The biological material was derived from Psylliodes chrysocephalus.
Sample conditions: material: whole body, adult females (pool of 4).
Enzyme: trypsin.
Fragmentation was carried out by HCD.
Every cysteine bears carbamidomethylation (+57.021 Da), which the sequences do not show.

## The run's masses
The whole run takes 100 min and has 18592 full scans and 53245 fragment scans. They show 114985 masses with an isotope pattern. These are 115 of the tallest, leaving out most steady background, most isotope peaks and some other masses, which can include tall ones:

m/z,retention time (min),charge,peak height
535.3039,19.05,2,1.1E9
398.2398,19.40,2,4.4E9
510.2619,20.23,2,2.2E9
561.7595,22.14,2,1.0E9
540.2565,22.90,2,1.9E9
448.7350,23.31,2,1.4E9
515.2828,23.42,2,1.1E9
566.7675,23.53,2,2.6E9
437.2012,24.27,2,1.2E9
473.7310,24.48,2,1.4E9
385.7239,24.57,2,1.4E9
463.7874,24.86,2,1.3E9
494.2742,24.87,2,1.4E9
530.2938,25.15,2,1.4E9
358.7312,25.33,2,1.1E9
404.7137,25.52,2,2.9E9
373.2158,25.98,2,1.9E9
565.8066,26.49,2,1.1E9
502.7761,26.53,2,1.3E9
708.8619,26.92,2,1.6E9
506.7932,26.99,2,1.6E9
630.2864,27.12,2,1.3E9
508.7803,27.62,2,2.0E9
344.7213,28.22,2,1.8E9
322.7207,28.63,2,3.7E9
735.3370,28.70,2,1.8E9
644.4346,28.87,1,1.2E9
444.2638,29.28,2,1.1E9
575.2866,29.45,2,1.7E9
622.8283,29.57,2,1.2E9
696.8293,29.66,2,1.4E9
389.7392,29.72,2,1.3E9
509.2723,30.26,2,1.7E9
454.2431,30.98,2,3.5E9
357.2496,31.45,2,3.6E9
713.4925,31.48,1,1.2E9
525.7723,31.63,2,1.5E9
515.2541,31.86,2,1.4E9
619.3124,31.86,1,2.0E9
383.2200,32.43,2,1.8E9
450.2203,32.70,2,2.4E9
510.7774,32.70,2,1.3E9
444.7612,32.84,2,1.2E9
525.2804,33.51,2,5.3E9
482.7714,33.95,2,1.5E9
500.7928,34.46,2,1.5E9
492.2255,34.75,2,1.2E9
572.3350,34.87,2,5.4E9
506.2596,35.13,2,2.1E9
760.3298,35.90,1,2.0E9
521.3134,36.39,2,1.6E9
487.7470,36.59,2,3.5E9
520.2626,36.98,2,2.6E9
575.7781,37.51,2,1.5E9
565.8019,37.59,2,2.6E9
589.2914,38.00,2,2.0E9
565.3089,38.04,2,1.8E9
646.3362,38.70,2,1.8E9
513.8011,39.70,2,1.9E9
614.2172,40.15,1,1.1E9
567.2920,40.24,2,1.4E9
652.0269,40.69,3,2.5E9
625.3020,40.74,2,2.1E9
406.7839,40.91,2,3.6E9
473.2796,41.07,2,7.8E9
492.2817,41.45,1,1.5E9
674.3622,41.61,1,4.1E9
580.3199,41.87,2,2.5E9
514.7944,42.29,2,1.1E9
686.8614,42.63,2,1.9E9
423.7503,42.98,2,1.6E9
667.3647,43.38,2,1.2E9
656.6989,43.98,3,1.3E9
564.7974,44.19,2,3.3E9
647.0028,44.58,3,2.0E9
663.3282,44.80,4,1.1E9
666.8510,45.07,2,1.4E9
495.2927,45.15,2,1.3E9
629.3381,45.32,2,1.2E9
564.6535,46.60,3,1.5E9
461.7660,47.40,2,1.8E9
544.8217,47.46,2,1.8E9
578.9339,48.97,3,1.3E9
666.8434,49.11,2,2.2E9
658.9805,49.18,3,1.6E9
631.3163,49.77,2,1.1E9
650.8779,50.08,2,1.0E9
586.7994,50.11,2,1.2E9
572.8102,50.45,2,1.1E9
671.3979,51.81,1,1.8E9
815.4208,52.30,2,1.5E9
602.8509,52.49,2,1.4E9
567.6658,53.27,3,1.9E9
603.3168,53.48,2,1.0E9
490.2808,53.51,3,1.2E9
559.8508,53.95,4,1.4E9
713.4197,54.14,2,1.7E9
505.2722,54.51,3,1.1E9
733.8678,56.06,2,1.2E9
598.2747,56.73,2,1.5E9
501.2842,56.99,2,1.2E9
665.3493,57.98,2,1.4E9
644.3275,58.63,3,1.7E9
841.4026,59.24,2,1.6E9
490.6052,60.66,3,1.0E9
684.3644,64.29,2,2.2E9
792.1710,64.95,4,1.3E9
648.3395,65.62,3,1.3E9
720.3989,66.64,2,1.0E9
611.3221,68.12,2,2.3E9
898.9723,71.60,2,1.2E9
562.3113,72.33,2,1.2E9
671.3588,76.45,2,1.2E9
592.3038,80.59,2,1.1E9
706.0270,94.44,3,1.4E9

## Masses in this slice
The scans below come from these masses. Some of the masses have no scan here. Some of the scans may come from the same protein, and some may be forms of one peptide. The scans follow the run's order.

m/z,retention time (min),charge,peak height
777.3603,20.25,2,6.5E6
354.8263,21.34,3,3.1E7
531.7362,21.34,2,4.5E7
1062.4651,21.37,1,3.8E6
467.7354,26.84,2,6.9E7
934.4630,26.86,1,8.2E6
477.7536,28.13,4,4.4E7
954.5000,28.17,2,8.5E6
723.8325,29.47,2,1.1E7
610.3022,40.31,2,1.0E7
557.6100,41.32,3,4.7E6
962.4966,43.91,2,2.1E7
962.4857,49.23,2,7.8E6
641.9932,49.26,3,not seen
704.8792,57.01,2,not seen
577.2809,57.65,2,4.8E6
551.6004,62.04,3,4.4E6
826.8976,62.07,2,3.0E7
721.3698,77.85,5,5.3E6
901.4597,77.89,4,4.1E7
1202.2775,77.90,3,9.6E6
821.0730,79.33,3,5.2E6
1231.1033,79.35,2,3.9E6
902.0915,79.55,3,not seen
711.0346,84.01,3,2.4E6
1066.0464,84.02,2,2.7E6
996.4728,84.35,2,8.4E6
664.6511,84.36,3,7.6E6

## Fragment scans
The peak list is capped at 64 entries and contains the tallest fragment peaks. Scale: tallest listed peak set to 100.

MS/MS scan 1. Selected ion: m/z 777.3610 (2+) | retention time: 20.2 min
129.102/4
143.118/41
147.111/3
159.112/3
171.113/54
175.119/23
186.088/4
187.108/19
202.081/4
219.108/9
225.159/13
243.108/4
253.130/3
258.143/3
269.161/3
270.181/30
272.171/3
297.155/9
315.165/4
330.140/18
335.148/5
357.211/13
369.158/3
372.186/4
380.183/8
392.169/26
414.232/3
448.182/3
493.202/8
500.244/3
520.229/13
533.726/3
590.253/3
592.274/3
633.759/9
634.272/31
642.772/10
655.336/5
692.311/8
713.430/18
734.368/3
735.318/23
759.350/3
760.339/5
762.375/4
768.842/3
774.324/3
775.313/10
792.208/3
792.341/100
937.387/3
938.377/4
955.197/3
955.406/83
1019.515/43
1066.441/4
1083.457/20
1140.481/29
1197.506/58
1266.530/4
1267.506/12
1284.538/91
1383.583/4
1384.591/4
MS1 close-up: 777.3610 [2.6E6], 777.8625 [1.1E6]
Peptide candidates:
- GLVSGGQYGTNQGCR (prob. 99%)
Source protein: Peptidase C1A papain C-terminal domain-containing protein (PSYICH_LOCUS7939, A0A9P0G9G2)
What each peak is: 143.118: a2+; 159.112: internal VS-CO; 171.113: b2+; 175.119: y1+; 186.088: internal GQ; 187.108: internal VS; 202.081: internal SGG; 243.108: internal NQ; 270.181: b3+; 330.140: internal SGGQ; 335.148: y2+; 357.211: b4+; 392.169: y3+; 414.232: b5+; 520.229: y4+; 533.726: y9-NH3++; 590.253: y11-H2O++; 633.759: y12-H2O++; 634.272: y5+; 642.772: y12++; 692.311: y13++; 735.318: y6+; 762.375: b8+; 768.842: prec-NH3++; 774.324: y7-H2O+; 775.313: y7-NH3+; 792.341: y7+; 937.387: y8-H2O+; 938.377: y8-NH3+; 955.406: y8+; 1066.441: y9-NH3+; 1083.457: y9+; 1140.481: y10+; 1197.506: y11+; 1266.530: y12-H2O+; 1267.506: y12-NH3+; 1284.538: y12+

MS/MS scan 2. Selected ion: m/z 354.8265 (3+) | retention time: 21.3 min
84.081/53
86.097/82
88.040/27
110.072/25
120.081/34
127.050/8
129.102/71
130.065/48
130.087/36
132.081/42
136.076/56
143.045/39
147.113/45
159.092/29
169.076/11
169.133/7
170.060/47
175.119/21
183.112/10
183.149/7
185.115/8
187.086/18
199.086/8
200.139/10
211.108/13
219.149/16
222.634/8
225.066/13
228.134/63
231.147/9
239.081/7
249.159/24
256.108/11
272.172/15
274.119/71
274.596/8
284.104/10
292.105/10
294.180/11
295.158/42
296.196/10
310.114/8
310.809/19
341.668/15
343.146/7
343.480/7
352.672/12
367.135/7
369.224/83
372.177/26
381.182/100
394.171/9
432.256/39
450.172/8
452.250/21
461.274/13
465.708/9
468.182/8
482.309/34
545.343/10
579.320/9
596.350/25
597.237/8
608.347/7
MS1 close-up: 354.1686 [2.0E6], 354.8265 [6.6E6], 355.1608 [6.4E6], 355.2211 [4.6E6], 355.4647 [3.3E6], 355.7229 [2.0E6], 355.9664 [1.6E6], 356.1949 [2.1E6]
Peptide candidates:
- DWGDHGTFK (prob. 99%)
Source protein: Peptidase C1A papain C-terminal domain-containing protein (PSYICH_LOCUS7939, A0A9P0G9G2)
What each peak is: 84.081: immonium K-NH3; 88.040: a1+; 110.072: immonium H; 120.081: immonium F; 129.102: y1-H2O+; 130.087: y1-NH3+; 147.113: y1+; 159.092: immonium W; 274.119: a2+; 284.104: b2-H2O+; 294.180: y2+; 295.158: y5++; 310.114: internal GDH; 352.672: y6++; 367.135: internal GDHG; 372.177: y7-H2O++; 381.182: y7++; 452.250: y4+; 465.708: y8-NH3++

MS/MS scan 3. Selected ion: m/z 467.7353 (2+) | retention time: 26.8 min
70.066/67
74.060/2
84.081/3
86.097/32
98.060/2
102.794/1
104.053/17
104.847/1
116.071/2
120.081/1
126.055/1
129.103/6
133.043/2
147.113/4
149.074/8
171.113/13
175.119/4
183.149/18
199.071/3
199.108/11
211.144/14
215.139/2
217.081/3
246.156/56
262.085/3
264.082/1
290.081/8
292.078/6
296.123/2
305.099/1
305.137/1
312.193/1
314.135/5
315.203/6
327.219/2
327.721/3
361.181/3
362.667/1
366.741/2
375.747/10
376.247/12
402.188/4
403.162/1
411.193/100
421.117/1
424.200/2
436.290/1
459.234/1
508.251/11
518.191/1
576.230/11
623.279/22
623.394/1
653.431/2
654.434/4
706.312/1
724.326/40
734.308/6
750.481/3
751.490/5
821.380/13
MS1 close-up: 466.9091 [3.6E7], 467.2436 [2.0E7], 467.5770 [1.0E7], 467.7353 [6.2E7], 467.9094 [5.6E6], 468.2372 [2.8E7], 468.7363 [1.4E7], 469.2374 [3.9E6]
Peptide candidates:
- LPTDFDAR (prob. 99%)
Source protein: Peptidase C1A papain C-terminal domain-containing protein (PSYICH_LOCUS7939, A0A9P0G9G2)
What each peak is: 70.066: immonium P; 74.060: immonium T; 86.097: immonium L/I; 120.081: immonium F; 171.113: internal PT-CO; 175.119: y1+; 183.149: a2+; 199.071: internal TD-H2O; 199.108: internal PT; 211.144: b2+; 217.081: internal TD; 246.156: y2+; 296.123: internal PTD-H2O; 312.193: b3+; 314.135: internal PTD; 361.181: y3+; 362.667: y6++; 402.188: y7-H2O++; 411.193: y7++; 508.251: y4+; 576.230: internal PTDFD; 623.279: y5+; 706.312: y6-H2O+; 724.326: y6+; 821.380: y7+

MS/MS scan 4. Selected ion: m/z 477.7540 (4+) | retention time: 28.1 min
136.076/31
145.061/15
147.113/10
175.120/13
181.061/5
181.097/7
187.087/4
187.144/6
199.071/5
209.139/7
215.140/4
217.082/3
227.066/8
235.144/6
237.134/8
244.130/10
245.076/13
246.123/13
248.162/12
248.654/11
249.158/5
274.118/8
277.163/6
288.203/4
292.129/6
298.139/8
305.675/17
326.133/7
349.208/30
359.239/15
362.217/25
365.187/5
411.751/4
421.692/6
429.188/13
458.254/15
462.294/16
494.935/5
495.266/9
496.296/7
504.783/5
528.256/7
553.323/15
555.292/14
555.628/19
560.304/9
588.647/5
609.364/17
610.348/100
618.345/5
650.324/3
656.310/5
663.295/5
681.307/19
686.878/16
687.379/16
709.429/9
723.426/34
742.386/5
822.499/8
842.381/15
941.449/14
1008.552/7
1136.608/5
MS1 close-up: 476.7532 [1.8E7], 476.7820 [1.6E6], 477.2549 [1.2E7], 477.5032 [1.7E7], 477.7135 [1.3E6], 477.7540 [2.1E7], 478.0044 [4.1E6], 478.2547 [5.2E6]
Peptide candidates:
- SGVYQHVEGEVLGGHAIR (prob. 90%)
Source protein: Peptidase C1A papain C-terminal domain-containing protein (PSYICH_LOCUS7939, A0A9P0G9G2)
What each peak is: 136.076: immonium Y; 145.061: b2+; 175.120: y1+; 209.139: internal HV-CO; 237.134: internal HV; 244.130: b3+; 248.654: y4++; 277.163: y5++; 288.203: y2+; 292.129: internal YQ; 305.675: y6++; 359.239: y3+; 362.217: y7++; 411.751: y8++; 429.188: internal YQH; 496.296: y4+; 504.783: y10++; 528.256: internal VYQH; 553.323: y5+; 555.628: y15+++; 560.304: y11-H2O++; 588.647: y16+++; 610.348: y6+; 687.379: y13++; 723.426: y7+; 742.386: y14-H2O++; 822.499: y8+; 1008.552: y10+

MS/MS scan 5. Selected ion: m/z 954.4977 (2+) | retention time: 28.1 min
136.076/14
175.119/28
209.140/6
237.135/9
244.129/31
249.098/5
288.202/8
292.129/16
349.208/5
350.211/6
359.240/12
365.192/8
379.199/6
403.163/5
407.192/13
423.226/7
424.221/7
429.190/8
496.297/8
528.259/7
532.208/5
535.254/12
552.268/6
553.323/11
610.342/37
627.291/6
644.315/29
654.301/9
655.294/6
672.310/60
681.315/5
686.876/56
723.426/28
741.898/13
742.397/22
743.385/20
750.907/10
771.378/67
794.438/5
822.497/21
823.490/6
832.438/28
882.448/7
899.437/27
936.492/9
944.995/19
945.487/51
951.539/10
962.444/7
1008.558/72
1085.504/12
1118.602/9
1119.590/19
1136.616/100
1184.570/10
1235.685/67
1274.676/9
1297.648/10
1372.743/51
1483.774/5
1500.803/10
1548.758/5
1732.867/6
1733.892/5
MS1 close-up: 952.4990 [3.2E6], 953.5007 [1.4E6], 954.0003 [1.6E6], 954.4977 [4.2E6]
Same neutral mass as scan 4, in a different charge state and at about the same time. Shared peaks include that scan's y2+, y3+, y4+, y5+, y6+, y7+, y8+ and y10+.
Peptide candidates:
- SGVYQHVEGEVLGGHAIR (prob. 90%)
Source protein: Peptidase C1A papain C-terminal domain-containing protein (PSYICH_LOCUS7939, A0A9P0G9G2)
What each peak is: 136.076: immonium Y; 175.119: y1+; 209.140: internal HV-CO; 237.135: internal HV; 244.129: b3+; 288.202: y2+; 292.129: internal YQ; 359.240: y3+; 365.192: internal QHV; 379.199: a4+; 407.192: b4+; 429.190: internal YQH; 496.297: y4+; 528.259: internal VYQH; 535.254: b5+; 553.323: y5+; 610.342: y6+; 644.315: a6+; 654.301: b6-H2O+; 672.310: b6+; 723.426: y7+; 742.397: y14-H2O++; 743.385: a7+; 771.378: b7+; 822.497: y8+; 945.487: prec-H2O++; 951.539: y9+; 1008.558: y10+; 1119.590: y11-H2O+; 1483.774: y14-H2O+

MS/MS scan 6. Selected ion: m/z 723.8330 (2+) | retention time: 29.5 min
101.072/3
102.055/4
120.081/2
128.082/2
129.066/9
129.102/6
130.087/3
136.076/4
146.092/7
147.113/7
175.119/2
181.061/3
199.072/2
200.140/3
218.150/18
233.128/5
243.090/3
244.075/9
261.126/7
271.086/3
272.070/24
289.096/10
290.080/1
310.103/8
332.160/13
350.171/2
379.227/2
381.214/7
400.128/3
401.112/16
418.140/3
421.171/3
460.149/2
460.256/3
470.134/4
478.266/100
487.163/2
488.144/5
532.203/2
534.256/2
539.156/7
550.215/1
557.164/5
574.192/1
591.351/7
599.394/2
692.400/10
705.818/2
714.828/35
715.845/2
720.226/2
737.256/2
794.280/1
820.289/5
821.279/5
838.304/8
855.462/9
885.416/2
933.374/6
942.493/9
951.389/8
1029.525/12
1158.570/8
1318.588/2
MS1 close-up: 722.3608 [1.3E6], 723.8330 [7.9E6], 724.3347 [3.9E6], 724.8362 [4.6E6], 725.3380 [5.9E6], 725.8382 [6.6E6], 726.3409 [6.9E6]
Peptide candidates:
- QCESSYTIPYAK (prob. 99%)
Source protein: Peptidase C1A papain C-terminal domain-containing protein (PSYICH_LOCUS7939, A0A9P0G9G2)
What each peak is: 101.072: a1+; 102.055: immonium E; 129.102: y1-H2O+; 130.087: y1-NH3+; 136.076: immonium Y; 147.113: y1+; 200.140: y2-H2O+; 218.150: y2+; 233.128: internal PY-CO; 261.126: internal PY; 271.086: b2-H2O+; 272.070: b2-NH3+; 289.096: b2+; 290.080: internal CE; 332.160: internal PYA; 381.214: y3+; 400.128: b3-H2O+; 401.112: b3-NH3+; 418.140: b3+; 460.256: y4-H2O+; 478.266: y4+; 487.163: b4-H2O+; 488.144: b4-NH3+; 574.192: b5-H2O+; 591.351: y5+; 692.400: y6+; 714.828: prec-H2O++; 737.256: b6-H2O+; 838.304: b7-H2O+; 855.462: y7+; 942.493: y8+; 951.389: b8-H2O+; 1029.525: y9+; 1158.570: y10+; 1318.588: y11+

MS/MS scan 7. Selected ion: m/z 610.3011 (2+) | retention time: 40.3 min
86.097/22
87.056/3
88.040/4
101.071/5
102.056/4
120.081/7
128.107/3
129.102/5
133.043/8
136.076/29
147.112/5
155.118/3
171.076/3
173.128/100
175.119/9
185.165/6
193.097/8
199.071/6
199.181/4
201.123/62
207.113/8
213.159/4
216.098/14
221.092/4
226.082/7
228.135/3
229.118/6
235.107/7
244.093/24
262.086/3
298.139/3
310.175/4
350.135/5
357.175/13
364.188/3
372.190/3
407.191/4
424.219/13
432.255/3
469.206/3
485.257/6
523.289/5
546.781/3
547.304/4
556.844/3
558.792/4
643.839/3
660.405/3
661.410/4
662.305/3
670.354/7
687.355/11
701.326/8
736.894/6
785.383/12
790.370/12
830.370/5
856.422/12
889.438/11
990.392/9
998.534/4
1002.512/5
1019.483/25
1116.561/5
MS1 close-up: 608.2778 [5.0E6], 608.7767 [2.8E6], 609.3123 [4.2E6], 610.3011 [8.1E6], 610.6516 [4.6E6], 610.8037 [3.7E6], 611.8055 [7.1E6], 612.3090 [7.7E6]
Peptide candidates:
- TVYADFVNYK (prob. 99%)
Source protein: Peptidase C1A papain C-terminal domain-containing protein (PSYICH_LOCUS7939, A0A9P0G9G2)
What each peak is: 87.056: immonium N; 88.040: immonium D; 120.081: immonium F; 129.102: y1-H2O+; 136.076: immonium Y; 147.112: y1+; 173.128: a2+; 201.123: b2+; 207.113: internal YA-CO; 235.107: internal YA; 310.175: y2+; 350.135: internal YAD; 364.188: b3+; 407.191: y3-NH3+; 424.219: y3+; 523.289: y4+; 670.354: y5+; 785.383: y6+; 856.422: y7+; 1019.483: y8+

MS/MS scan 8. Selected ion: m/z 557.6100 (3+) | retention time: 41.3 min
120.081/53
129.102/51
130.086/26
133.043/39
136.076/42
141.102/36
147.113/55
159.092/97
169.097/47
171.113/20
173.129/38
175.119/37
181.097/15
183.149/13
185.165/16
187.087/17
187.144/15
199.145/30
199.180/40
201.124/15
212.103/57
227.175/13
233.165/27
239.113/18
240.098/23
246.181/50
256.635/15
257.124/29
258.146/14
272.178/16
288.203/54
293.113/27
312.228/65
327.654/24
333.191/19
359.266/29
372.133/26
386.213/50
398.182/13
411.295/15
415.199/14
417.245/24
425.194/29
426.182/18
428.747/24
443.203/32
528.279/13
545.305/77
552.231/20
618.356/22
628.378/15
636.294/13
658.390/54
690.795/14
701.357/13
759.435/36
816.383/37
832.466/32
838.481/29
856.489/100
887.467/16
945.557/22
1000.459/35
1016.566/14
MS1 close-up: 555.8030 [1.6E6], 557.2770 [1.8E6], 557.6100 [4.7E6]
Peptide candidates:
- QQWPNCPTIQEIR selected as M+1 (prob. 99%)
Source protein: Peptidase C1A papain C-terminal domain-containing protein (PSYICH_LOCUS7939, A0A9P0G9G2)
What each peak is: 133.043: immonium C(cam); 159.092: immonium W; 175.119: y1+; 239.113: b2-H2O+; 240.098: b2-NH3+; 257.124: b2+; 288.203: y2+; 372.133: internal PNC; 398.182: internal WPN; 417.245: y3+; 425.194: b3-H2O+; 426.182: b3-NH3+; 428.747: y7++; 443.203: b3+; 528.279: y4-NH3+; 545.305: y4+; 636.294: b5-H2O+; 658.390: y5+; 759.435: y6+; 838.481: y7-H2O+; 856.489: y7+

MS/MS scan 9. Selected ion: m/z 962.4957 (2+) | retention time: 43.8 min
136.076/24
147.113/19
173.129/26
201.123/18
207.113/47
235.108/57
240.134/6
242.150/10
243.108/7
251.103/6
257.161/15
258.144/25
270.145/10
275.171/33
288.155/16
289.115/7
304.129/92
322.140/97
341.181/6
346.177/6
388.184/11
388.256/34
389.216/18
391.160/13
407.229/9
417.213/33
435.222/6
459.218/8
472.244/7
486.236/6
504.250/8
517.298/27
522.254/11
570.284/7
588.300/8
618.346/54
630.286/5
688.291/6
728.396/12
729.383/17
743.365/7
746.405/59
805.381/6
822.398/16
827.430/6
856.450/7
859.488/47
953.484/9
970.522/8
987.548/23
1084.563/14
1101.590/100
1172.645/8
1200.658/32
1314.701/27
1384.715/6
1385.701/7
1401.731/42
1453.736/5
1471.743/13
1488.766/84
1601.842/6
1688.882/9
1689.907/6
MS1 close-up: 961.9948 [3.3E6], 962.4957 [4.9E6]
Peptide candidates:
- AYSISSDVNQIQTEIQK (prob. 90%)
Source protein: Peptidase C1A papain C-terminal domain-containing protein (PSYICH_LOCUS7939, A0A9P0G9G2)
What each peak is: 136.076: immonium Y; 147.113: y1+; 173.129: internal SI-CO; 201.123: internal SI; 207.113: a2+; 235.108: b2+; 242.150: internal QI; 243.108: internal NQ; 251.103: internal YS; 257.161: y2-H2O+; 258.144: y2-NH3+; 270.145: internal SIS-H2O; 275.171: y2+; 288.155: internal SIS; 304.129: b3-H2O+; 322.140: b3+; 388.256: y3+; 407.229: a4+; 417.213: b4-H2O+; 435.222: b4+; 504.250: b5-H2O+; 517.298: y4+; 522.254: b5+; 618.346: y5+; 728.396: y6-H2O+; 729.383: y6-NH3+; 746.405: y6+; 859.488: y7+; 953.484: prec-H2O++; 970.522: y8-NH3+; 987.548: y8+; 1084.563: y9-NH3+; 1101.590: y9+; 1200.658: y10+; 1384.715: y12-H2O+; 1385.701: y12-NH3+; 1471.743: y13-H2O+

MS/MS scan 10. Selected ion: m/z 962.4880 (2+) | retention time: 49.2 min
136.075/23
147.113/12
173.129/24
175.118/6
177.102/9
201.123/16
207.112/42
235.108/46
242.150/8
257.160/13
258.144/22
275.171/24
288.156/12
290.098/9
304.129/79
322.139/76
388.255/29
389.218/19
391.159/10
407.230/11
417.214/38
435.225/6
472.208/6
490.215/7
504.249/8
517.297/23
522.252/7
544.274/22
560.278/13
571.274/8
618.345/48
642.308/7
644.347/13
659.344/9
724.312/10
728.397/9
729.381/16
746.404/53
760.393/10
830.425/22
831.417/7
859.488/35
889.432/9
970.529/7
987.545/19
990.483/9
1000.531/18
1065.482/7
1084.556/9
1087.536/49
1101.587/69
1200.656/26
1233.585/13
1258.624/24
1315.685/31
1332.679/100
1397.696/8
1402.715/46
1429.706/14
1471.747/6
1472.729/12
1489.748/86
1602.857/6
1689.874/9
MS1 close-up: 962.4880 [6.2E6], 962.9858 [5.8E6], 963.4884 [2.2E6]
The same precursor as scan 9, but 5 min later. Recurring here: scan 9's y3+, y4+, y5+, y6+, y7+, y8+, y9+ and y10+.
Peptide candidates:
- AYSISSDVNQIQTEIQK (prob. 99%)
Source protein: Peptidase C1A papain C-terminal domain-containing protein (PSYICH_LOCUS7939, A0A9P0G9G2)
What each peak is: 136.075: immonium Y; 147.113: y1+; 173.129: internal SI-CO; 201.123: internal SI; 207.112: a2+; 235.108: b2+; 242.150: internal QI; 257.160: y2-H2O+; 258.144: y2-NH3+; 275.171: y2+; 288.156: internal SIS; 290.098: internal SSD; 304.129: b3-H2O+; 322.139: b3+; 388.255: y3+; 407.230: a4+; 417.214: b4-H2O+; 435.225: b4+; 504.249: b5-H2O+; 517.297: y4+; 522.252: b5+; 618.345: y5+; 724.312: b7+; 728.397: y6-H2O+; 729.381: y6-NH3+; 746.404: y6+; 859.488: y7+; 987.545: y8+; 1065.482: b10+; 1084.556: y9-NH3+; 1101.587: y9+; 1200.656: y10+; 1315.685: y11+; 1402.715: y12+; 1471.747: y13-H2O+; 1472.729: y13-NH3+; 1489.748: y13+; 1689.874: y15+

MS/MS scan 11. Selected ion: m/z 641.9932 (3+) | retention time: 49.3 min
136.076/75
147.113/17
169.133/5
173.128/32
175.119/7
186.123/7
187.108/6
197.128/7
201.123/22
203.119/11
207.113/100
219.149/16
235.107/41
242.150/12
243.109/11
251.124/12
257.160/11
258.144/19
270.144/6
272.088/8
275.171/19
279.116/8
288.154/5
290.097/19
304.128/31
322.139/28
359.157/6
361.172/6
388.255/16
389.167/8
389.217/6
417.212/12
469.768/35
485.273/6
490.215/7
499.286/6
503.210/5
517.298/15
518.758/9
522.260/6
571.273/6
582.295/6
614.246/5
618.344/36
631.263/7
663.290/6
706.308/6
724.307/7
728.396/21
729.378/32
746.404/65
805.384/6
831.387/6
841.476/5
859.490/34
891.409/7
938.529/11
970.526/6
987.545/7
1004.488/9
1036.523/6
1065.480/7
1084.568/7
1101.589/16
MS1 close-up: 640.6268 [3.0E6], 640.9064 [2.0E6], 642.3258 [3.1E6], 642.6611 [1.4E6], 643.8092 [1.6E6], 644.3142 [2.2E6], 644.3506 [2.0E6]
The same neutral mass as scan 10, at another charge and at about the same time. Recurring here: scan 10's y2+, y3+, y4+, y5+, y6+, y7+, y8+ and y9+.
Peptide candidates:
- AYSISSDVNQIQTEIQK (prob. 99%)
Source protein: Peptidase C1A papain C-terminal domain-containing protein (PSYICH_LOCUS7939, A0A9P0G9G2)
What each peak is: 136.076: immonium Y; 147.113: y1+; 173.128: internal SI-CO; 201.123: internal SI; 207.113: a2+; 235.107: b2+; 242.150: internal QI; 243.109: internal NQ; 257.160: y2-H2O+; 258.144: y2-NH3+; 270.144: internal SIS-H2O; 272.088: internal SSD-H2O; 275.171: y2+; 288.154: internal SIS; 290.097: internal SSD; 304.128: b3-H2O+; 322.139: b3+; 359.157: internal QTE; 388.255: y3+; 389.167: internal SSDV; 417.212: b4-H2O+; 485.273: y8-H2O++; 499.286: y4-H2O+; 517.298: y4+; 522.260: b5+; 618.344: y5+; 706.308: b7-H2O+; 724.307: b7+; 728.396: y6-H2O+; 729.378: y6-NH3+; 746.404: y6+; 841.476: y7-H2O+; 859.490: y7+; 970.526: y8-NH3+; 987.545: y8+; 1065.480: b10+; 1084.568: y9-NH3+; 1101.589: y9+

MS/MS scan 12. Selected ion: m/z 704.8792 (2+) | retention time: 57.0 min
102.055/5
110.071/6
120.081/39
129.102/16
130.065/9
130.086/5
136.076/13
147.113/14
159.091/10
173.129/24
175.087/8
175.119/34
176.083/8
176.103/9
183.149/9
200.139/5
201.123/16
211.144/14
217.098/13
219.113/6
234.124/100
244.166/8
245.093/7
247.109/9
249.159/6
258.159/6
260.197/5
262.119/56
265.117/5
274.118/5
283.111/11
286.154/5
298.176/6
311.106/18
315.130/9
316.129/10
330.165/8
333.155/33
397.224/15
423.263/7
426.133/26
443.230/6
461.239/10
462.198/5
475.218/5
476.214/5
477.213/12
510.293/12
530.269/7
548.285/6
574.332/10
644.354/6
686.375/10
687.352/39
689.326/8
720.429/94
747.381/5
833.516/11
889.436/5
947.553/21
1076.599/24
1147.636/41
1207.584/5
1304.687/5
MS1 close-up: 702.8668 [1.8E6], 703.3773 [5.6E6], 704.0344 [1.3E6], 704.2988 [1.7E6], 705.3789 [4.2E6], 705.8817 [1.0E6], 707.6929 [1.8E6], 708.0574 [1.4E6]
Peptide candidates:
- NFAENIPLSYIK (prob. 99%)
Source protein: Peptidase C1A papain C-terminal domain-containing protein (PSYICH_LOCUS7939, A0A9P0G9G2)
What each peak is: 102.055: immonium E; 120.081: immonium F; 129.102: y1-H2O+; 130.086: y1-NH3+; 136.076: immonium Y; 147.113: y1+; 173.129: internal LS-CO; 183.149: internal IP-CO; 201.123: internal LS; 211.144: internal IP; 219.113: internal FA; 234.124: a2+; 245.093: b2-NH3+; 260.197: y2+; 262.119: b2+; 298.176: internal PLS; 315.130: internal AEN; 316.129: b3-NH3+; 333.155: b3+; 423.263: y3+; 461.239: internal PLSY; 462.198: b4+; 510.293: y4+; 689.326: b6+; 720.429: y6+; 833.516: y7+; 947.553: y8+; 1076.599: y9+; 1147.636: y10+

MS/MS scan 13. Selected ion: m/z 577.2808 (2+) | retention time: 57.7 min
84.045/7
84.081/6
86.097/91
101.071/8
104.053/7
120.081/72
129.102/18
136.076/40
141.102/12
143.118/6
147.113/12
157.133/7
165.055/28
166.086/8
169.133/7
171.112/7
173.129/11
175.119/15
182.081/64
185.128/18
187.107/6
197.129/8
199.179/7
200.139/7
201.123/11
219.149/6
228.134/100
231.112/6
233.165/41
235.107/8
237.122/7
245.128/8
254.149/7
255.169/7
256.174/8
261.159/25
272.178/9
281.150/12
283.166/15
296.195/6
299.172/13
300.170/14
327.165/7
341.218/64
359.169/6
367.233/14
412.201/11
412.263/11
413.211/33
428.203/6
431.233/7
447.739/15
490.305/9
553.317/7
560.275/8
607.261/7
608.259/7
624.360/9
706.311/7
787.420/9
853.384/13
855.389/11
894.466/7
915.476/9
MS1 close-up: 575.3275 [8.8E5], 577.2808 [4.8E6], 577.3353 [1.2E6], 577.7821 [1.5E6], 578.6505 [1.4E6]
Peptide candidates:
- NGPVEGAFTVY (prob. 60%)
Source protein: Peptidase C1A papain C-terminal domain-containing protein (PSYICH_LOCUS7939, A0A9P0G9G2), if the peptide is right
What each peak is: 84.045: immonium E-H2O; 120.081: immonium F; 136.076: immonium Y; 182.081: y1+; 281.150: y2+; 608.259: b7-NH3+; 855.389: b9-H2O+

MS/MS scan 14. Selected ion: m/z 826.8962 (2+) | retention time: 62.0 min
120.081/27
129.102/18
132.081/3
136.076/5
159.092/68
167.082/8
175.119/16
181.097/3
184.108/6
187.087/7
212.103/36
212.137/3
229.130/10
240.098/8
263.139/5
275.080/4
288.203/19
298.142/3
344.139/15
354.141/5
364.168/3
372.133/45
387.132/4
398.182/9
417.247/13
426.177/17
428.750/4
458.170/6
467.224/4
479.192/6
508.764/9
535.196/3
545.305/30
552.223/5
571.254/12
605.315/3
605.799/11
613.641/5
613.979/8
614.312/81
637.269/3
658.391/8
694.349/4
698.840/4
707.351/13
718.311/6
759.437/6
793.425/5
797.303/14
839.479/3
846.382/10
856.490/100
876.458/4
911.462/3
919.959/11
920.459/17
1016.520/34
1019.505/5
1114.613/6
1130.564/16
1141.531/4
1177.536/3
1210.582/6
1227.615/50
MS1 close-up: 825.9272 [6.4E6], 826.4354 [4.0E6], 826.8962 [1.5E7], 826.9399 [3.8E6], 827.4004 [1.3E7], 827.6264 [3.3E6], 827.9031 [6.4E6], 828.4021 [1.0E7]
Peptide candidates:
- [Gln->pyro-Glu]-QQWPNCPTIQEIR (prob. 99%)
Source protein: Peptidase C1A papain C-terminal domain-containing protein (PSYICH_LOCUS7939, A0A9P0G9G2)
What each peak is: 159.092: immonium W; 175.119: y1+; 212.103: a2+; 240.098: b2+; 275.080: internal NC; 288.203: y2+; 372.133: internal PNC; 398.182: a3+; 417.247: y3+; 426.177: b3+; 428.750: y7++; 508.764: y8++; 545.305: y4+; 605.799: y10-NH3++; 614.312: y10++; 637.269: b5+; 658.391: y5+; 698.840: y11-NH3++; 707.351: y11++; 759.437: y6+; 797.303: b6+; 856.490: y7+; 1016.520: y8+; 1130.564: y9+; 1210.582: y10-NH3+; 1227.615: y10+

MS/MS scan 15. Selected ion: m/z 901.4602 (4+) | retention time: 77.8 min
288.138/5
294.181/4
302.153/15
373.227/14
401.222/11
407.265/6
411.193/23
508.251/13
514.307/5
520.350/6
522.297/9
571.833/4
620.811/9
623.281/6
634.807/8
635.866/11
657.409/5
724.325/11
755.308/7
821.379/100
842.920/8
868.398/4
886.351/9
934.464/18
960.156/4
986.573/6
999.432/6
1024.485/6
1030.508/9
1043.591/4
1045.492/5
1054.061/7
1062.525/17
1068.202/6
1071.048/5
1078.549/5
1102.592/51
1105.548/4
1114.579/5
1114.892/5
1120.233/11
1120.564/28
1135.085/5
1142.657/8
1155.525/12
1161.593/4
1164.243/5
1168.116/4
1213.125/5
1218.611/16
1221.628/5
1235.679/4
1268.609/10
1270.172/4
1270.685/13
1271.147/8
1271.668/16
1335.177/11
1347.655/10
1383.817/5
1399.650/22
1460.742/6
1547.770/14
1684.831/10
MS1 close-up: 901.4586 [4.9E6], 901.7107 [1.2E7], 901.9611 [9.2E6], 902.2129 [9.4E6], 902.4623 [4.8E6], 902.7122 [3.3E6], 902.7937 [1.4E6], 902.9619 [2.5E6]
Compared with scan 3, the neutral mass is about 2668.36 Da heavier. Recurring here: scan 3's y4+, y5+, y6+, y7+ and y7++.
Peptide candidates:
- LMGVLPDHQNYMPPVLIHSLEGVQLPTDFDAR (prob. 99%)
Source protein: Peptidase C1A papain C-terminal domain-containing protein (PSYICH_LOCUS7939, A0A9P0G9G2)
What each peak is: 288.138: internal MGV; 294.181: internal PPV; 302.153: b3+; 373.227: a4+; 401.222: b4+; 407.265: internal PPVL; 411.193: y7++; 508.251: y4+; 514.307: b5+; 520.350: internal PPVLI; 623.281: y5+; 634.807: b11++; 657.409: internal PPVLIH; 724.325: y6+; 755.308: internal PDHQNY; 821.379: y7+; 842.920: y15++; 934.464: y8+; 1030.508: y27+++; 1045.492: y9-NH3+; 1054.061: y19++; 1062.525: y9+; 1068.202: y28+++; 1102.592: y20++; 1105.548: b10+; 1120.233: y30+++; 1120.564: y30+++ 13C; 1161.593: y10+; 1168.116: y21++; 1218.611: y11+; 1221.628: b22++; 1268.609: b11+; 1271.147: b23++; 1335.177: b24++; 1347.655: y12+; 1399.650: b12+; 1460.742: y13+; 1547.770: y14+; 1684.831: y15+

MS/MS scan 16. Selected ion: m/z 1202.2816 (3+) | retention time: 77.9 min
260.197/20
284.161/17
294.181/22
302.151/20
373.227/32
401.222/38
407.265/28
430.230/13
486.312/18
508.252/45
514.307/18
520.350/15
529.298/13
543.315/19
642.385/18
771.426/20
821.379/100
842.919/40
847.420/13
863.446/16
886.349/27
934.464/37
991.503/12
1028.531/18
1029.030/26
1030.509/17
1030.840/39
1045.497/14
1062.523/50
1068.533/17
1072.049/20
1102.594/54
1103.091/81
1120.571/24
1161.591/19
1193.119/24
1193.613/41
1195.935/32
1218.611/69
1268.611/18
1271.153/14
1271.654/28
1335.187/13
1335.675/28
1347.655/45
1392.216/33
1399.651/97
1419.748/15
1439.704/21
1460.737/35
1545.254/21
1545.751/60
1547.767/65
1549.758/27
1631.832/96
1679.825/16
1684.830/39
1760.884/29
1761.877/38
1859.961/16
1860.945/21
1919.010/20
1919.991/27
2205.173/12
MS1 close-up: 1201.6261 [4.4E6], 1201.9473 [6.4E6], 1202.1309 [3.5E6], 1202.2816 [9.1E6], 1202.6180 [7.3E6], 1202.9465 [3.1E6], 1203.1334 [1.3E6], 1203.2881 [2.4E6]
Peptide candidates:
- LMGVLPDHQNYMPPVLIHSLEGVQLPTDFDAR selected as M+2 (prob. 99%)
Source protein: Peptidase C1A papain C-terminal domain-containing protein (PSYICH_LOCUS7939, A0A9P0G9G2)
What each peak is: 294.181: internal PPV; 302.151: b3+; 373.227: a4+; 401.222: b4+; 407.265: internal PPVL; 486.312: a5+; 508.252: y4+; 514.307: b5+; 520.350: internal PPVLI; 821.379: y7+; 842.919: y15++; 863.446: b8+; 934.464: y8+; 991.503: b9+; 1028.531: b18++; 1029.030: b18++ 13C; 1045.497: y9-NH3+; 1062.523: y9+; 1072.049: b19++; 1102.594: y20++; 1103.091: y20++ 13C; 1161.591: y10+; 1193.119: b21++; 1193.613: b21++ 13C; 1195.935: prec-NH3+++; 1218.611: y11+; 1268.611: b11+; 1271.153: b23++; 1271.654: b23++ 13C; 1335.187: b24++; 1347.655: y12+; 1399.651: b12+; 1460.737: y13+; 1545.254: y27++; 1545.751: y27++ 13C; 1547.767: y14+; 1684.830: y15+; 1919.010: b17+

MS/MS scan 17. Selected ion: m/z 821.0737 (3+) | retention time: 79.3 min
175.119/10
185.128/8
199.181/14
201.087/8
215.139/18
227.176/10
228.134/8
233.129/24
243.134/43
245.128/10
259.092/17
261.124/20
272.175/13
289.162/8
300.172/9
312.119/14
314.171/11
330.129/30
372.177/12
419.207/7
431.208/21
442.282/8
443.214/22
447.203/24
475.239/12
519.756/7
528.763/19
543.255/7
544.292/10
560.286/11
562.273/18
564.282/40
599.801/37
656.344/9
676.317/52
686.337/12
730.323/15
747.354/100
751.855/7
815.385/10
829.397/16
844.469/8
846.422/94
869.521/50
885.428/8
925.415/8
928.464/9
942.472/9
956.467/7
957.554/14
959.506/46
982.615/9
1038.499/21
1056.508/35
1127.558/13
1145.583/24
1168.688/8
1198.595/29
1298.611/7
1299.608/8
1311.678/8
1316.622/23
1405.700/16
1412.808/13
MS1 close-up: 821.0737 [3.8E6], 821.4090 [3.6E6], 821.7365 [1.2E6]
Peptide candidates:
- ILGWGEQNGTPYWLVANSWNR (prob. 99%)
Source protein: Peptidase C1A papain C-terminal domain-containing protein (PSYICH_LOCUS7939, A0A9P0G9G2)
What each peak is: 175.119: y1+; 199.181: a2+; 227.176: b2+; 233.129: internal PY-CO; 261.124: internal PY; 272.175: internal WL-CO; 289.162: y2+; 300.172: internal WL; 447.203: internal PYW; 475.239: y3+; 560.286: internal PYWL; 562.273: y4+; 656.344: b6+; 676.317: y5+; 730.323: y6-NH3+; 747.354: y6+; 829.397: y7-NH3+; 846.422: y7+; 942.472: y8-NH3+; 959.506: y8+; 1038.499: b10-H2O+; 1056.508: b10+; 1145.583: y9+; 1298.611: b12-H2O+; 1299.608: b12-NH3+; 1316.622: b12+; 1405.700: y11+

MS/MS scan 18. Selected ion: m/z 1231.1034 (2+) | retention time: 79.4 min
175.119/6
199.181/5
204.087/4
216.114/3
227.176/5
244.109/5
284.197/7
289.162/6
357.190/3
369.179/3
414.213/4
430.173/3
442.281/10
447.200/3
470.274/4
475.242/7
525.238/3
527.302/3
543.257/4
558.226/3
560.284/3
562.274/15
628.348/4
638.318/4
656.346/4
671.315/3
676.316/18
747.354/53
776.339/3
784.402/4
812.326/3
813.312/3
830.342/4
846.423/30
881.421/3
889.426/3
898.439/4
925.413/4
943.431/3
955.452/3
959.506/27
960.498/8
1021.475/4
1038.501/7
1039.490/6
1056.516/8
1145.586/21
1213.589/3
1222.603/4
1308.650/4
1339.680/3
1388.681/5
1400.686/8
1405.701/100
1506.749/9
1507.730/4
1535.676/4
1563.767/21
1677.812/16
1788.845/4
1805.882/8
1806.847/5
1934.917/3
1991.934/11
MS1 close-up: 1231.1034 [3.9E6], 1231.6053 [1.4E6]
The same neutral mass as scan 17, in a different charge state and at about the same time. Recurring here: scan 17's y3+, y4+, y5+, y6+, y7+, y8+, y9+ and y11+.
Peptide candidates:
- ILGWGEQNGTPYWLVANSWNR (prob. 99%)
Source protein: Peptidase C1A papain C-terminal domain-containing protein (PSYICH_LOCUS7939, A0A9P0G9G2)
What each peak is: 175.119: y1+; 199.181: a2+; 216.114: internal GW-CO; 227.176: b2+; 244.109: internal GW; 284.197: b3+; 289.162: y2+; 357.190: internal LGW; 414.213: internal LGWG; 430.173: internal GWGE; 442.281: a4+; 447.200: internal PYW; 470.274: b4+; 475.242: y3+; 527.302: b5+; 560.284: internal PYWL; 562.274: y4+; 628.348: a6+; 656.346: b6+; 676.316: y5+; 747.354: y6+; 784.402: b7+; 846.423: y7+; 881.421: b8-NH3+; 898.439: b8+; 959.506: y8+; 1038.501: b10-H2O+; 1039.490: b10-NH3+; 1056.516: b10+; 1145.586: y9+; 1222.603: prec-NH3++; 1308.650: y10+; 1388.681: y11-NH3+; 1405.701: y11+; 1506.749: y12+; 1563.767: y13+; 1677.812: y14+; 1788.845: y15-NH3+; 1805.882: y15+; 1934.917: y16+; 1991.934: y17+

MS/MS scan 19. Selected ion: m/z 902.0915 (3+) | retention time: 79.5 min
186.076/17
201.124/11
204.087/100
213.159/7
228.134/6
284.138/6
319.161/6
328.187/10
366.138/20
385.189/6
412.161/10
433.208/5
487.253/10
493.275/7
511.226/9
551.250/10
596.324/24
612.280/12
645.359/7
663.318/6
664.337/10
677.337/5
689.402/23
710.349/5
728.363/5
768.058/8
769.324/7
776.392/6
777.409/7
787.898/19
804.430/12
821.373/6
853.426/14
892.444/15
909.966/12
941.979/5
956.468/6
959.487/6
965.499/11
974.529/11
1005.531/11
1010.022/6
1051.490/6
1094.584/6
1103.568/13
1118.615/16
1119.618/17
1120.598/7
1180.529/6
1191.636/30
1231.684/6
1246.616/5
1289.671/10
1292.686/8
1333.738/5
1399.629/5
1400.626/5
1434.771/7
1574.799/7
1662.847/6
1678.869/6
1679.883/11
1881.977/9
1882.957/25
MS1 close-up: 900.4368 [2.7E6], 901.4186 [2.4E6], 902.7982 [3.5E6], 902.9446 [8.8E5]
Peptide candidates:
- MNTFLESIMADGLVEDGTTTNEVSK selected as M+2 (prob. 60%)
Source protein: D-2-hydroxyglutarate dehydrogenase, mitochondrial (PSYICH_LOCUS5623, A0A9P0CMM4), if the peptide is right
What each peak is: 677.337: y6+; 1051.490: y10+; 1180.529: y11+

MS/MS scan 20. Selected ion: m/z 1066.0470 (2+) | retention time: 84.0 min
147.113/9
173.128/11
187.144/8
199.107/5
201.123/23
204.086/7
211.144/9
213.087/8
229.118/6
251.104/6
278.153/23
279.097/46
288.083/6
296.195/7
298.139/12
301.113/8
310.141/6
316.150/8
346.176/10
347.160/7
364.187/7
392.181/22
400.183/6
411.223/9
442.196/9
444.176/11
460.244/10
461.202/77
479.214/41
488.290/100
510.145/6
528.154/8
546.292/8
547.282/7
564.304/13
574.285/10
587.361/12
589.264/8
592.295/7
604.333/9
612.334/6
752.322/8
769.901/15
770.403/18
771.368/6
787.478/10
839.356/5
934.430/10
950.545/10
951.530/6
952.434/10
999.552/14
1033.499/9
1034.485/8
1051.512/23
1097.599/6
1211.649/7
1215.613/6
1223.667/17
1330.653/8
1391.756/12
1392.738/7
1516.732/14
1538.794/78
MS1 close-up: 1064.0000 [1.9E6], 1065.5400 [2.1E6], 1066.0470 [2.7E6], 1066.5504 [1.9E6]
Peptide candidates:
- YDISLPTENFYSLVPIMK selected as M+1 (prob. 99%)
Source protein: D-2-hydroxyglutarate dehydrogenase, mitochondrial (PSYICH_LOCUS5623, A0A9P0CMM4)
What each peak is: 147.113: y1+; 173.128: internal IS-CO; 199.107: internal PT; 201.123: internal IS; 211.144: internal LP; 229.118: internal DI; 251.104: a2+; 278.153: y2+; 279.097: b2+; 298.139: internal DIS-H2O; 316.150: internal DIS; 364.187: a3+; 392.181: b3+; 442.196: internal PTEN; 461.202: b4-H2O+; 479.214: b4+; 488.290: y4+; 564.304: a5+; 574.285: b5-H2O+; 587.361: y5+; 589.264: internal PTENF; 592.295: b5+; 752.322: internal PTENFY; 769.901: y13++; 770.403: y13++ 13C; 787.478: y7+; 950.545: y8+; 1097.599: y9+; 1211.649: y10+; 1538.794: y13+

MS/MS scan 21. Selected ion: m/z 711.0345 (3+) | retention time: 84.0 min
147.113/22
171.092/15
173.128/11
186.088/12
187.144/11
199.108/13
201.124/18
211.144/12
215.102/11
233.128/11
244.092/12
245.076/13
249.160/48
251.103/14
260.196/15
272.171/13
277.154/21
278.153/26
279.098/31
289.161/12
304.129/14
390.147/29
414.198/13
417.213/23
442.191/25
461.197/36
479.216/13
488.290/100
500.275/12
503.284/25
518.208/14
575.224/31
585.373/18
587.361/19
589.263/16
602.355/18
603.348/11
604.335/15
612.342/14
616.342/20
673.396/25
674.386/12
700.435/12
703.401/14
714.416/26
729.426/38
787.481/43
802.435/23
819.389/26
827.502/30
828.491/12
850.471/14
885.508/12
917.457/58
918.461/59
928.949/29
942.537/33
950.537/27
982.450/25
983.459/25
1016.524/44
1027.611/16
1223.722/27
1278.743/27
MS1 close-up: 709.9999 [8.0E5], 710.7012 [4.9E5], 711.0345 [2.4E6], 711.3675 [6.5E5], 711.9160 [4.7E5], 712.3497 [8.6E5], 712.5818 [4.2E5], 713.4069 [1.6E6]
Peptide candidates:
- YDISLPTENFYSLVPIMK selected as M+1 (prob. 98%)
Source protein: D-2-hydroxyglutarate dehydrogenase, mitochondrial (PSYICH_LOCUS5623, A0A9P0CMM4)
What each peak is: 147.113: y1+; 251.103: a2+; 278.153: y2+; 279.098: b2+; 442.191: internal PTEN; 461.197: b4-H2O+; 479.216: b4+; 488.290: y4+; 587.361: y5+; 589.263: internal PTENF; 700.435: y6+; 787.481: y7+; 950.537: y8+

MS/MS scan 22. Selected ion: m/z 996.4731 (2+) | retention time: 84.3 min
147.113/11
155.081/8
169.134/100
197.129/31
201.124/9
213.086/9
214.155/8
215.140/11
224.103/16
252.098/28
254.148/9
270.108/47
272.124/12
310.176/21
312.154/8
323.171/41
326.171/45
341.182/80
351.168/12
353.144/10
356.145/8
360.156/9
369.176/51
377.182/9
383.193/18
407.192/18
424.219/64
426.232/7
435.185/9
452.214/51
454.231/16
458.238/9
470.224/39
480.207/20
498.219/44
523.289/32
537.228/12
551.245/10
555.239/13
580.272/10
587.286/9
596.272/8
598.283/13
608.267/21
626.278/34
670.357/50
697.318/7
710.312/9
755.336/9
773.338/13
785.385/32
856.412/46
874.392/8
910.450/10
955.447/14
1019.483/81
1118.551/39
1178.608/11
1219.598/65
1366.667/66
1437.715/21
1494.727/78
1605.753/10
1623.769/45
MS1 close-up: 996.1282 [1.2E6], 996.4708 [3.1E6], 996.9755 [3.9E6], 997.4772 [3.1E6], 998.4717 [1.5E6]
Compared with scan 7, this peptide measures about 772.34 Da heavier. Shared peaks include scan 7's y1+, y2+, y3+, y4+, y5+, y6+, y7+ and y8+.
Peptide candidates:
- N[Deamidated]GPVEGAFTVYADFVNYK (prob. 99%)
Source protein: Peptidase C1A papain C-terminal domain-containing protein (PSYICH_LOCUS7939, A0A9P0G9G2)
What each peak is: 147.113: y1+; 155.081: internal GP; 169.134: internal PV-CO; 197.129: internal PV; 201.124: internal TV; 252.098: b3-H2O+; 254.148: internal GPV; 270.108: b3+; 310.176: y2+; 326.171: internal PVE; 341.182: a4+; 351.168: b4-H2O+; 369.176: b4+; 377.182: internal VNY; 383.193: internal GPVE; 407.192: y3-NH3+; 424.219: y3+; 454.231: internal PVEGA; 470.224: a5+; 480.207: b5-H2O+; 498.219: b5+; 523.289: y4+; 537.228: b6-H2O+; 555.239: b6+; 598.283: a7+; 608.267: b7-H2O+; 626.278: b7+; 670.357: y5+; 755.336: b8-H2O+; 785.385: y6+; 856.412: y7+; 874.392: b9+; 910.450: y16++; 955.447: b10-H2O+; 1019.483: y8+; 1118.551: y9+; 1219.598: y10+; 1366.667: y11+; 1437.715: y12+; 1494.727: y13+; 1605.753: y14-H2O+; 1623.769: y14+

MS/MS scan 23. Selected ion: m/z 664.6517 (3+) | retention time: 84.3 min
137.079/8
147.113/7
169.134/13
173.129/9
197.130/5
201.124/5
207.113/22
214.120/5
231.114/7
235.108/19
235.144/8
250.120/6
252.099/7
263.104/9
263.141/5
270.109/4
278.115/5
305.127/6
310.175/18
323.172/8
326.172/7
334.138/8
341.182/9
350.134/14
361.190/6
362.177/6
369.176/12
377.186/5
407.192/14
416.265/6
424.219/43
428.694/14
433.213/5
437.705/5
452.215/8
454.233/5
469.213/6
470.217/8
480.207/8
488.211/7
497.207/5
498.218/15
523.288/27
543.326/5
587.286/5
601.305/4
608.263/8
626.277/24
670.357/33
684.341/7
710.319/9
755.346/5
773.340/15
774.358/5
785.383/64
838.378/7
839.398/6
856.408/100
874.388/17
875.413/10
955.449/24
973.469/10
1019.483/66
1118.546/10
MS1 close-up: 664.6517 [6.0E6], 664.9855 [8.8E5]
Same neutral mass as scan 22, at another charge and at about the same time. Recurring here: scan 22's y2+, y3+, y4+, y5+, y6+, y7+, y8+ and y9+.
Peptide candidates:
- N[Deamidated]GPVEGAFTVYADFVNYK (prob. 99%)
Source protein: Peptidase C1A papain C-terminal domain-containing protein (PSYICH_LOCUS7939, A0A9P0G9G2)
What each peak is: 147.113: y1+; 169.134: internal PV-CO; 173.129: internal TV-CO; 197.130: internal PV; 201.124: internal TV; 207.113: internal YA-CO; 214.120: internal VN; 235.108: internal YA; 235.144: internal VY-CO; 250.120: internal NY-CO; 252.099: b3-H2O+; 263.104: internal DF; 263.141: internal VY; 270.109: b3+; 278.115: internal NY; 310.175: y2+; 326.172: internal PVE; 334.138: internal ADF; 341.182: a4+; 350.134: internal YAD; 369.176: b4+; 407.192: y3-NH3+; 424.219: y3+; 480.207: b5-H2O+; 498.218: b5+; 523.288: y4+; 601.305: y10-H2O++; 608.263: b7-H2O+; 626.277: b7+; 670.357: y5+; 755.346: b8-H2O+; 773.340: b8+; 785.383: y6+; 839.398: y7-NH3+; 856.408: y7+; 874.388: b9+; 955.449: b10-H2O+; 973.469: b10+; 1019.483: y8+; 1118.546: y9+

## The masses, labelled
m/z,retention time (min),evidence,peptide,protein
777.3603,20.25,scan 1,GLVSGGQYGTNQGCR,Peptidase C1A papain C-terminal domain-containing protein (A0A9P0G9G2)
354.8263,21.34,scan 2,DWGDHGTFK,Peptidase C1A papain C-terminal domain-containing protein (A0A9P0G9G2)
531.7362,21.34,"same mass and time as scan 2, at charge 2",DWGDHGTFK,Peptidase C1A papain C-terminal domain-containing protein (A0A9P0G9G2)
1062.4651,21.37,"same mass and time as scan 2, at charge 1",DWGDHGTFK,Peptidase C1A papain C-terminal domain-containing protein (A0A9P0G9G2)
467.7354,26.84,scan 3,LPTDFDAR,Peptidase C1A papain C-terminal domain-containing protein (A0A9P0G9G2)
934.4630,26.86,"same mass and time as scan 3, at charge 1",LPTDFDAR,Peptidase C1A papain C-terminal domain-containing protein (A0A9P0G9G2)
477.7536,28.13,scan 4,SGVYQHVEGEVLGGHAIR,Peptidase C1A papain C-terminal domain-containing protein (A0A9P0G9G2)
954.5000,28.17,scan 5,SGVYQHVEGEVLGGHAIR,Peptidase C1A papain C-terminal domain-containing protein (A0A9P0G9G2)
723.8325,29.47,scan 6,QCESSYTIPYAK,Peptidase C1A papain C-terminal domain-containing protein (A0A9P0G9G2)
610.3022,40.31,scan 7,TVYADFVNYK,Peptidase C1A papain C-terminal domain-containing protein (A0A9P0G9G2)
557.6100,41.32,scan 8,QQWPNCPTIQEIR selected as M+1,Peptidase C1A papain C-terminal domain-containing protein (A0A9P0G9G2)
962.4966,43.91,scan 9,AYSISSDVNQIQTEIQK,Peptidase C1A papain C-terminal domain-containing protein (A0A9P0G9G2)
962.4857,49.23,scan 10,AYSISSDVNQIQTEIQK,Peptidase C1A papain C-terminal domain-containing protein (A0A9P0G9G2)
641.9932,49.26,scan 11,AYSISSDVNQIQTEIQK,Peptidase C1A papain C-terminal domain-containing protein (A0A9P0G9G2)
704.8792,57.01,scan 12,NFAENIPLSYIK,Peptidase C1A papain C-terminal domain-containing protein (A0A9P0G9G2)
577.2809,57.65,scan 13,NGPVEGAFTVY (uncertain),"Peptidase C1A papain C-terminal domain-containing protein (A0A9P0G9G2), if the peptide is right"
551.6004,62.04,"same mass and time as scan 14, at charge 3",[Gln->pyro-Glu]-QQWPNCPTIQEIR,Peptidase C1A papain C-terminal domain-containing protein (A0A9P0G9G2)
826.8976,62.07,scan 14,[Gln->pyro-Glu]-QQWPNCPTIQEIR,Peptidase C1A papain C-terminal domain-containing protein (A0A9P0G9G2)
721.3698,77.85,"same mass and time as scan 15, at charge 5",LMGVLPDHQNYMPPVLIHSLEGVQLPTDFDAR,Peptidase C1A papain C-terminal domain-containing protein (A0A9P0G9G2)
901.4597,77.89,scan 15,LMGVLPDHQNYMPPVLIHSLEGVQLPTDFDAR,Peptidase C1A papain C-terminal domain-containing protein (A0A9P0G9G2)
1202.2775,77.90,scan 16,LMGVLPDHQNYMPPVLIHSLEGVQLPTDFDAR selected as M+2,Peptidase C1A papain C-terminal domain-containing protein (A0A9P0G9G2)
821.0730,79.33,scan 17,ILGWGEQNGTPYWLVANSWNR,Peptidase C1A papain C-terminal domain-containing protein (A0A9P0G9G2)
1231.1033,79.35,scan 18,ILGWGEQNGTPYWLVANSWNR,Peptidase C1A papain C-terminal domain-containing protein (A0A9P0G9G2)
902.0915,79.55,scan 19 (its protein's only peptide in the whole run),MNTFLESIMADGLVEDGTTTNEVSK selected as M+2 (uncertain),"D-2-hydroxyglutarate dehydrogenase, mitochondrial (A0A9P0CMM4), if the peptide is right (rests on one peptide)"
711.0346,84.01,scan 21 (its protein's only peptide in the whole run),YDISLPTENFYSLVPIMK selected as M+1,"D-2-hydroxyglutarate dehydrogenase, mitochondrial (A0A9P0CMM4) (rests on one peptide)"
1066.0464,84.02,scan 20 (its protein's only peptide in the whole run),YDISLPTENFYSLVPIMK selected as M+1,"D-2-hydroxyglutarate dehydrogenase, mitochondrial (A0A9P0CMM4) (rests on one peptide)"
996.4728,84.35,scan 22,N[Deamidated]GPVEGAFTVYADFVNYK,Peptidase C1A papain C-terminal domain-containing protein (A0A9P0G9G2)
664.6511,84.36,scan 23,N[Deamidated]GPVEGAFTVYADFVNYK,Peptidase C1A papain C-terminal domain-containing protein (A0A9P0G9G2)

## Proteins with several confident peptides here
- Scans 1, 2, 3, 4, 5, 6, 7, 8, 9, 10, 11, 12, 14, 15, 16, 17, 18, 22 and 23: 12 peptides of Peptidase C1A papain C-terminal domain-containing protein (PSYICH_LOCUS7939, A0A9P0G9G2). These scans cover residues 46-57, 59-103, 168-182, 213-224 and 232-314 of its 334 residues. Scan 13 may belong here too.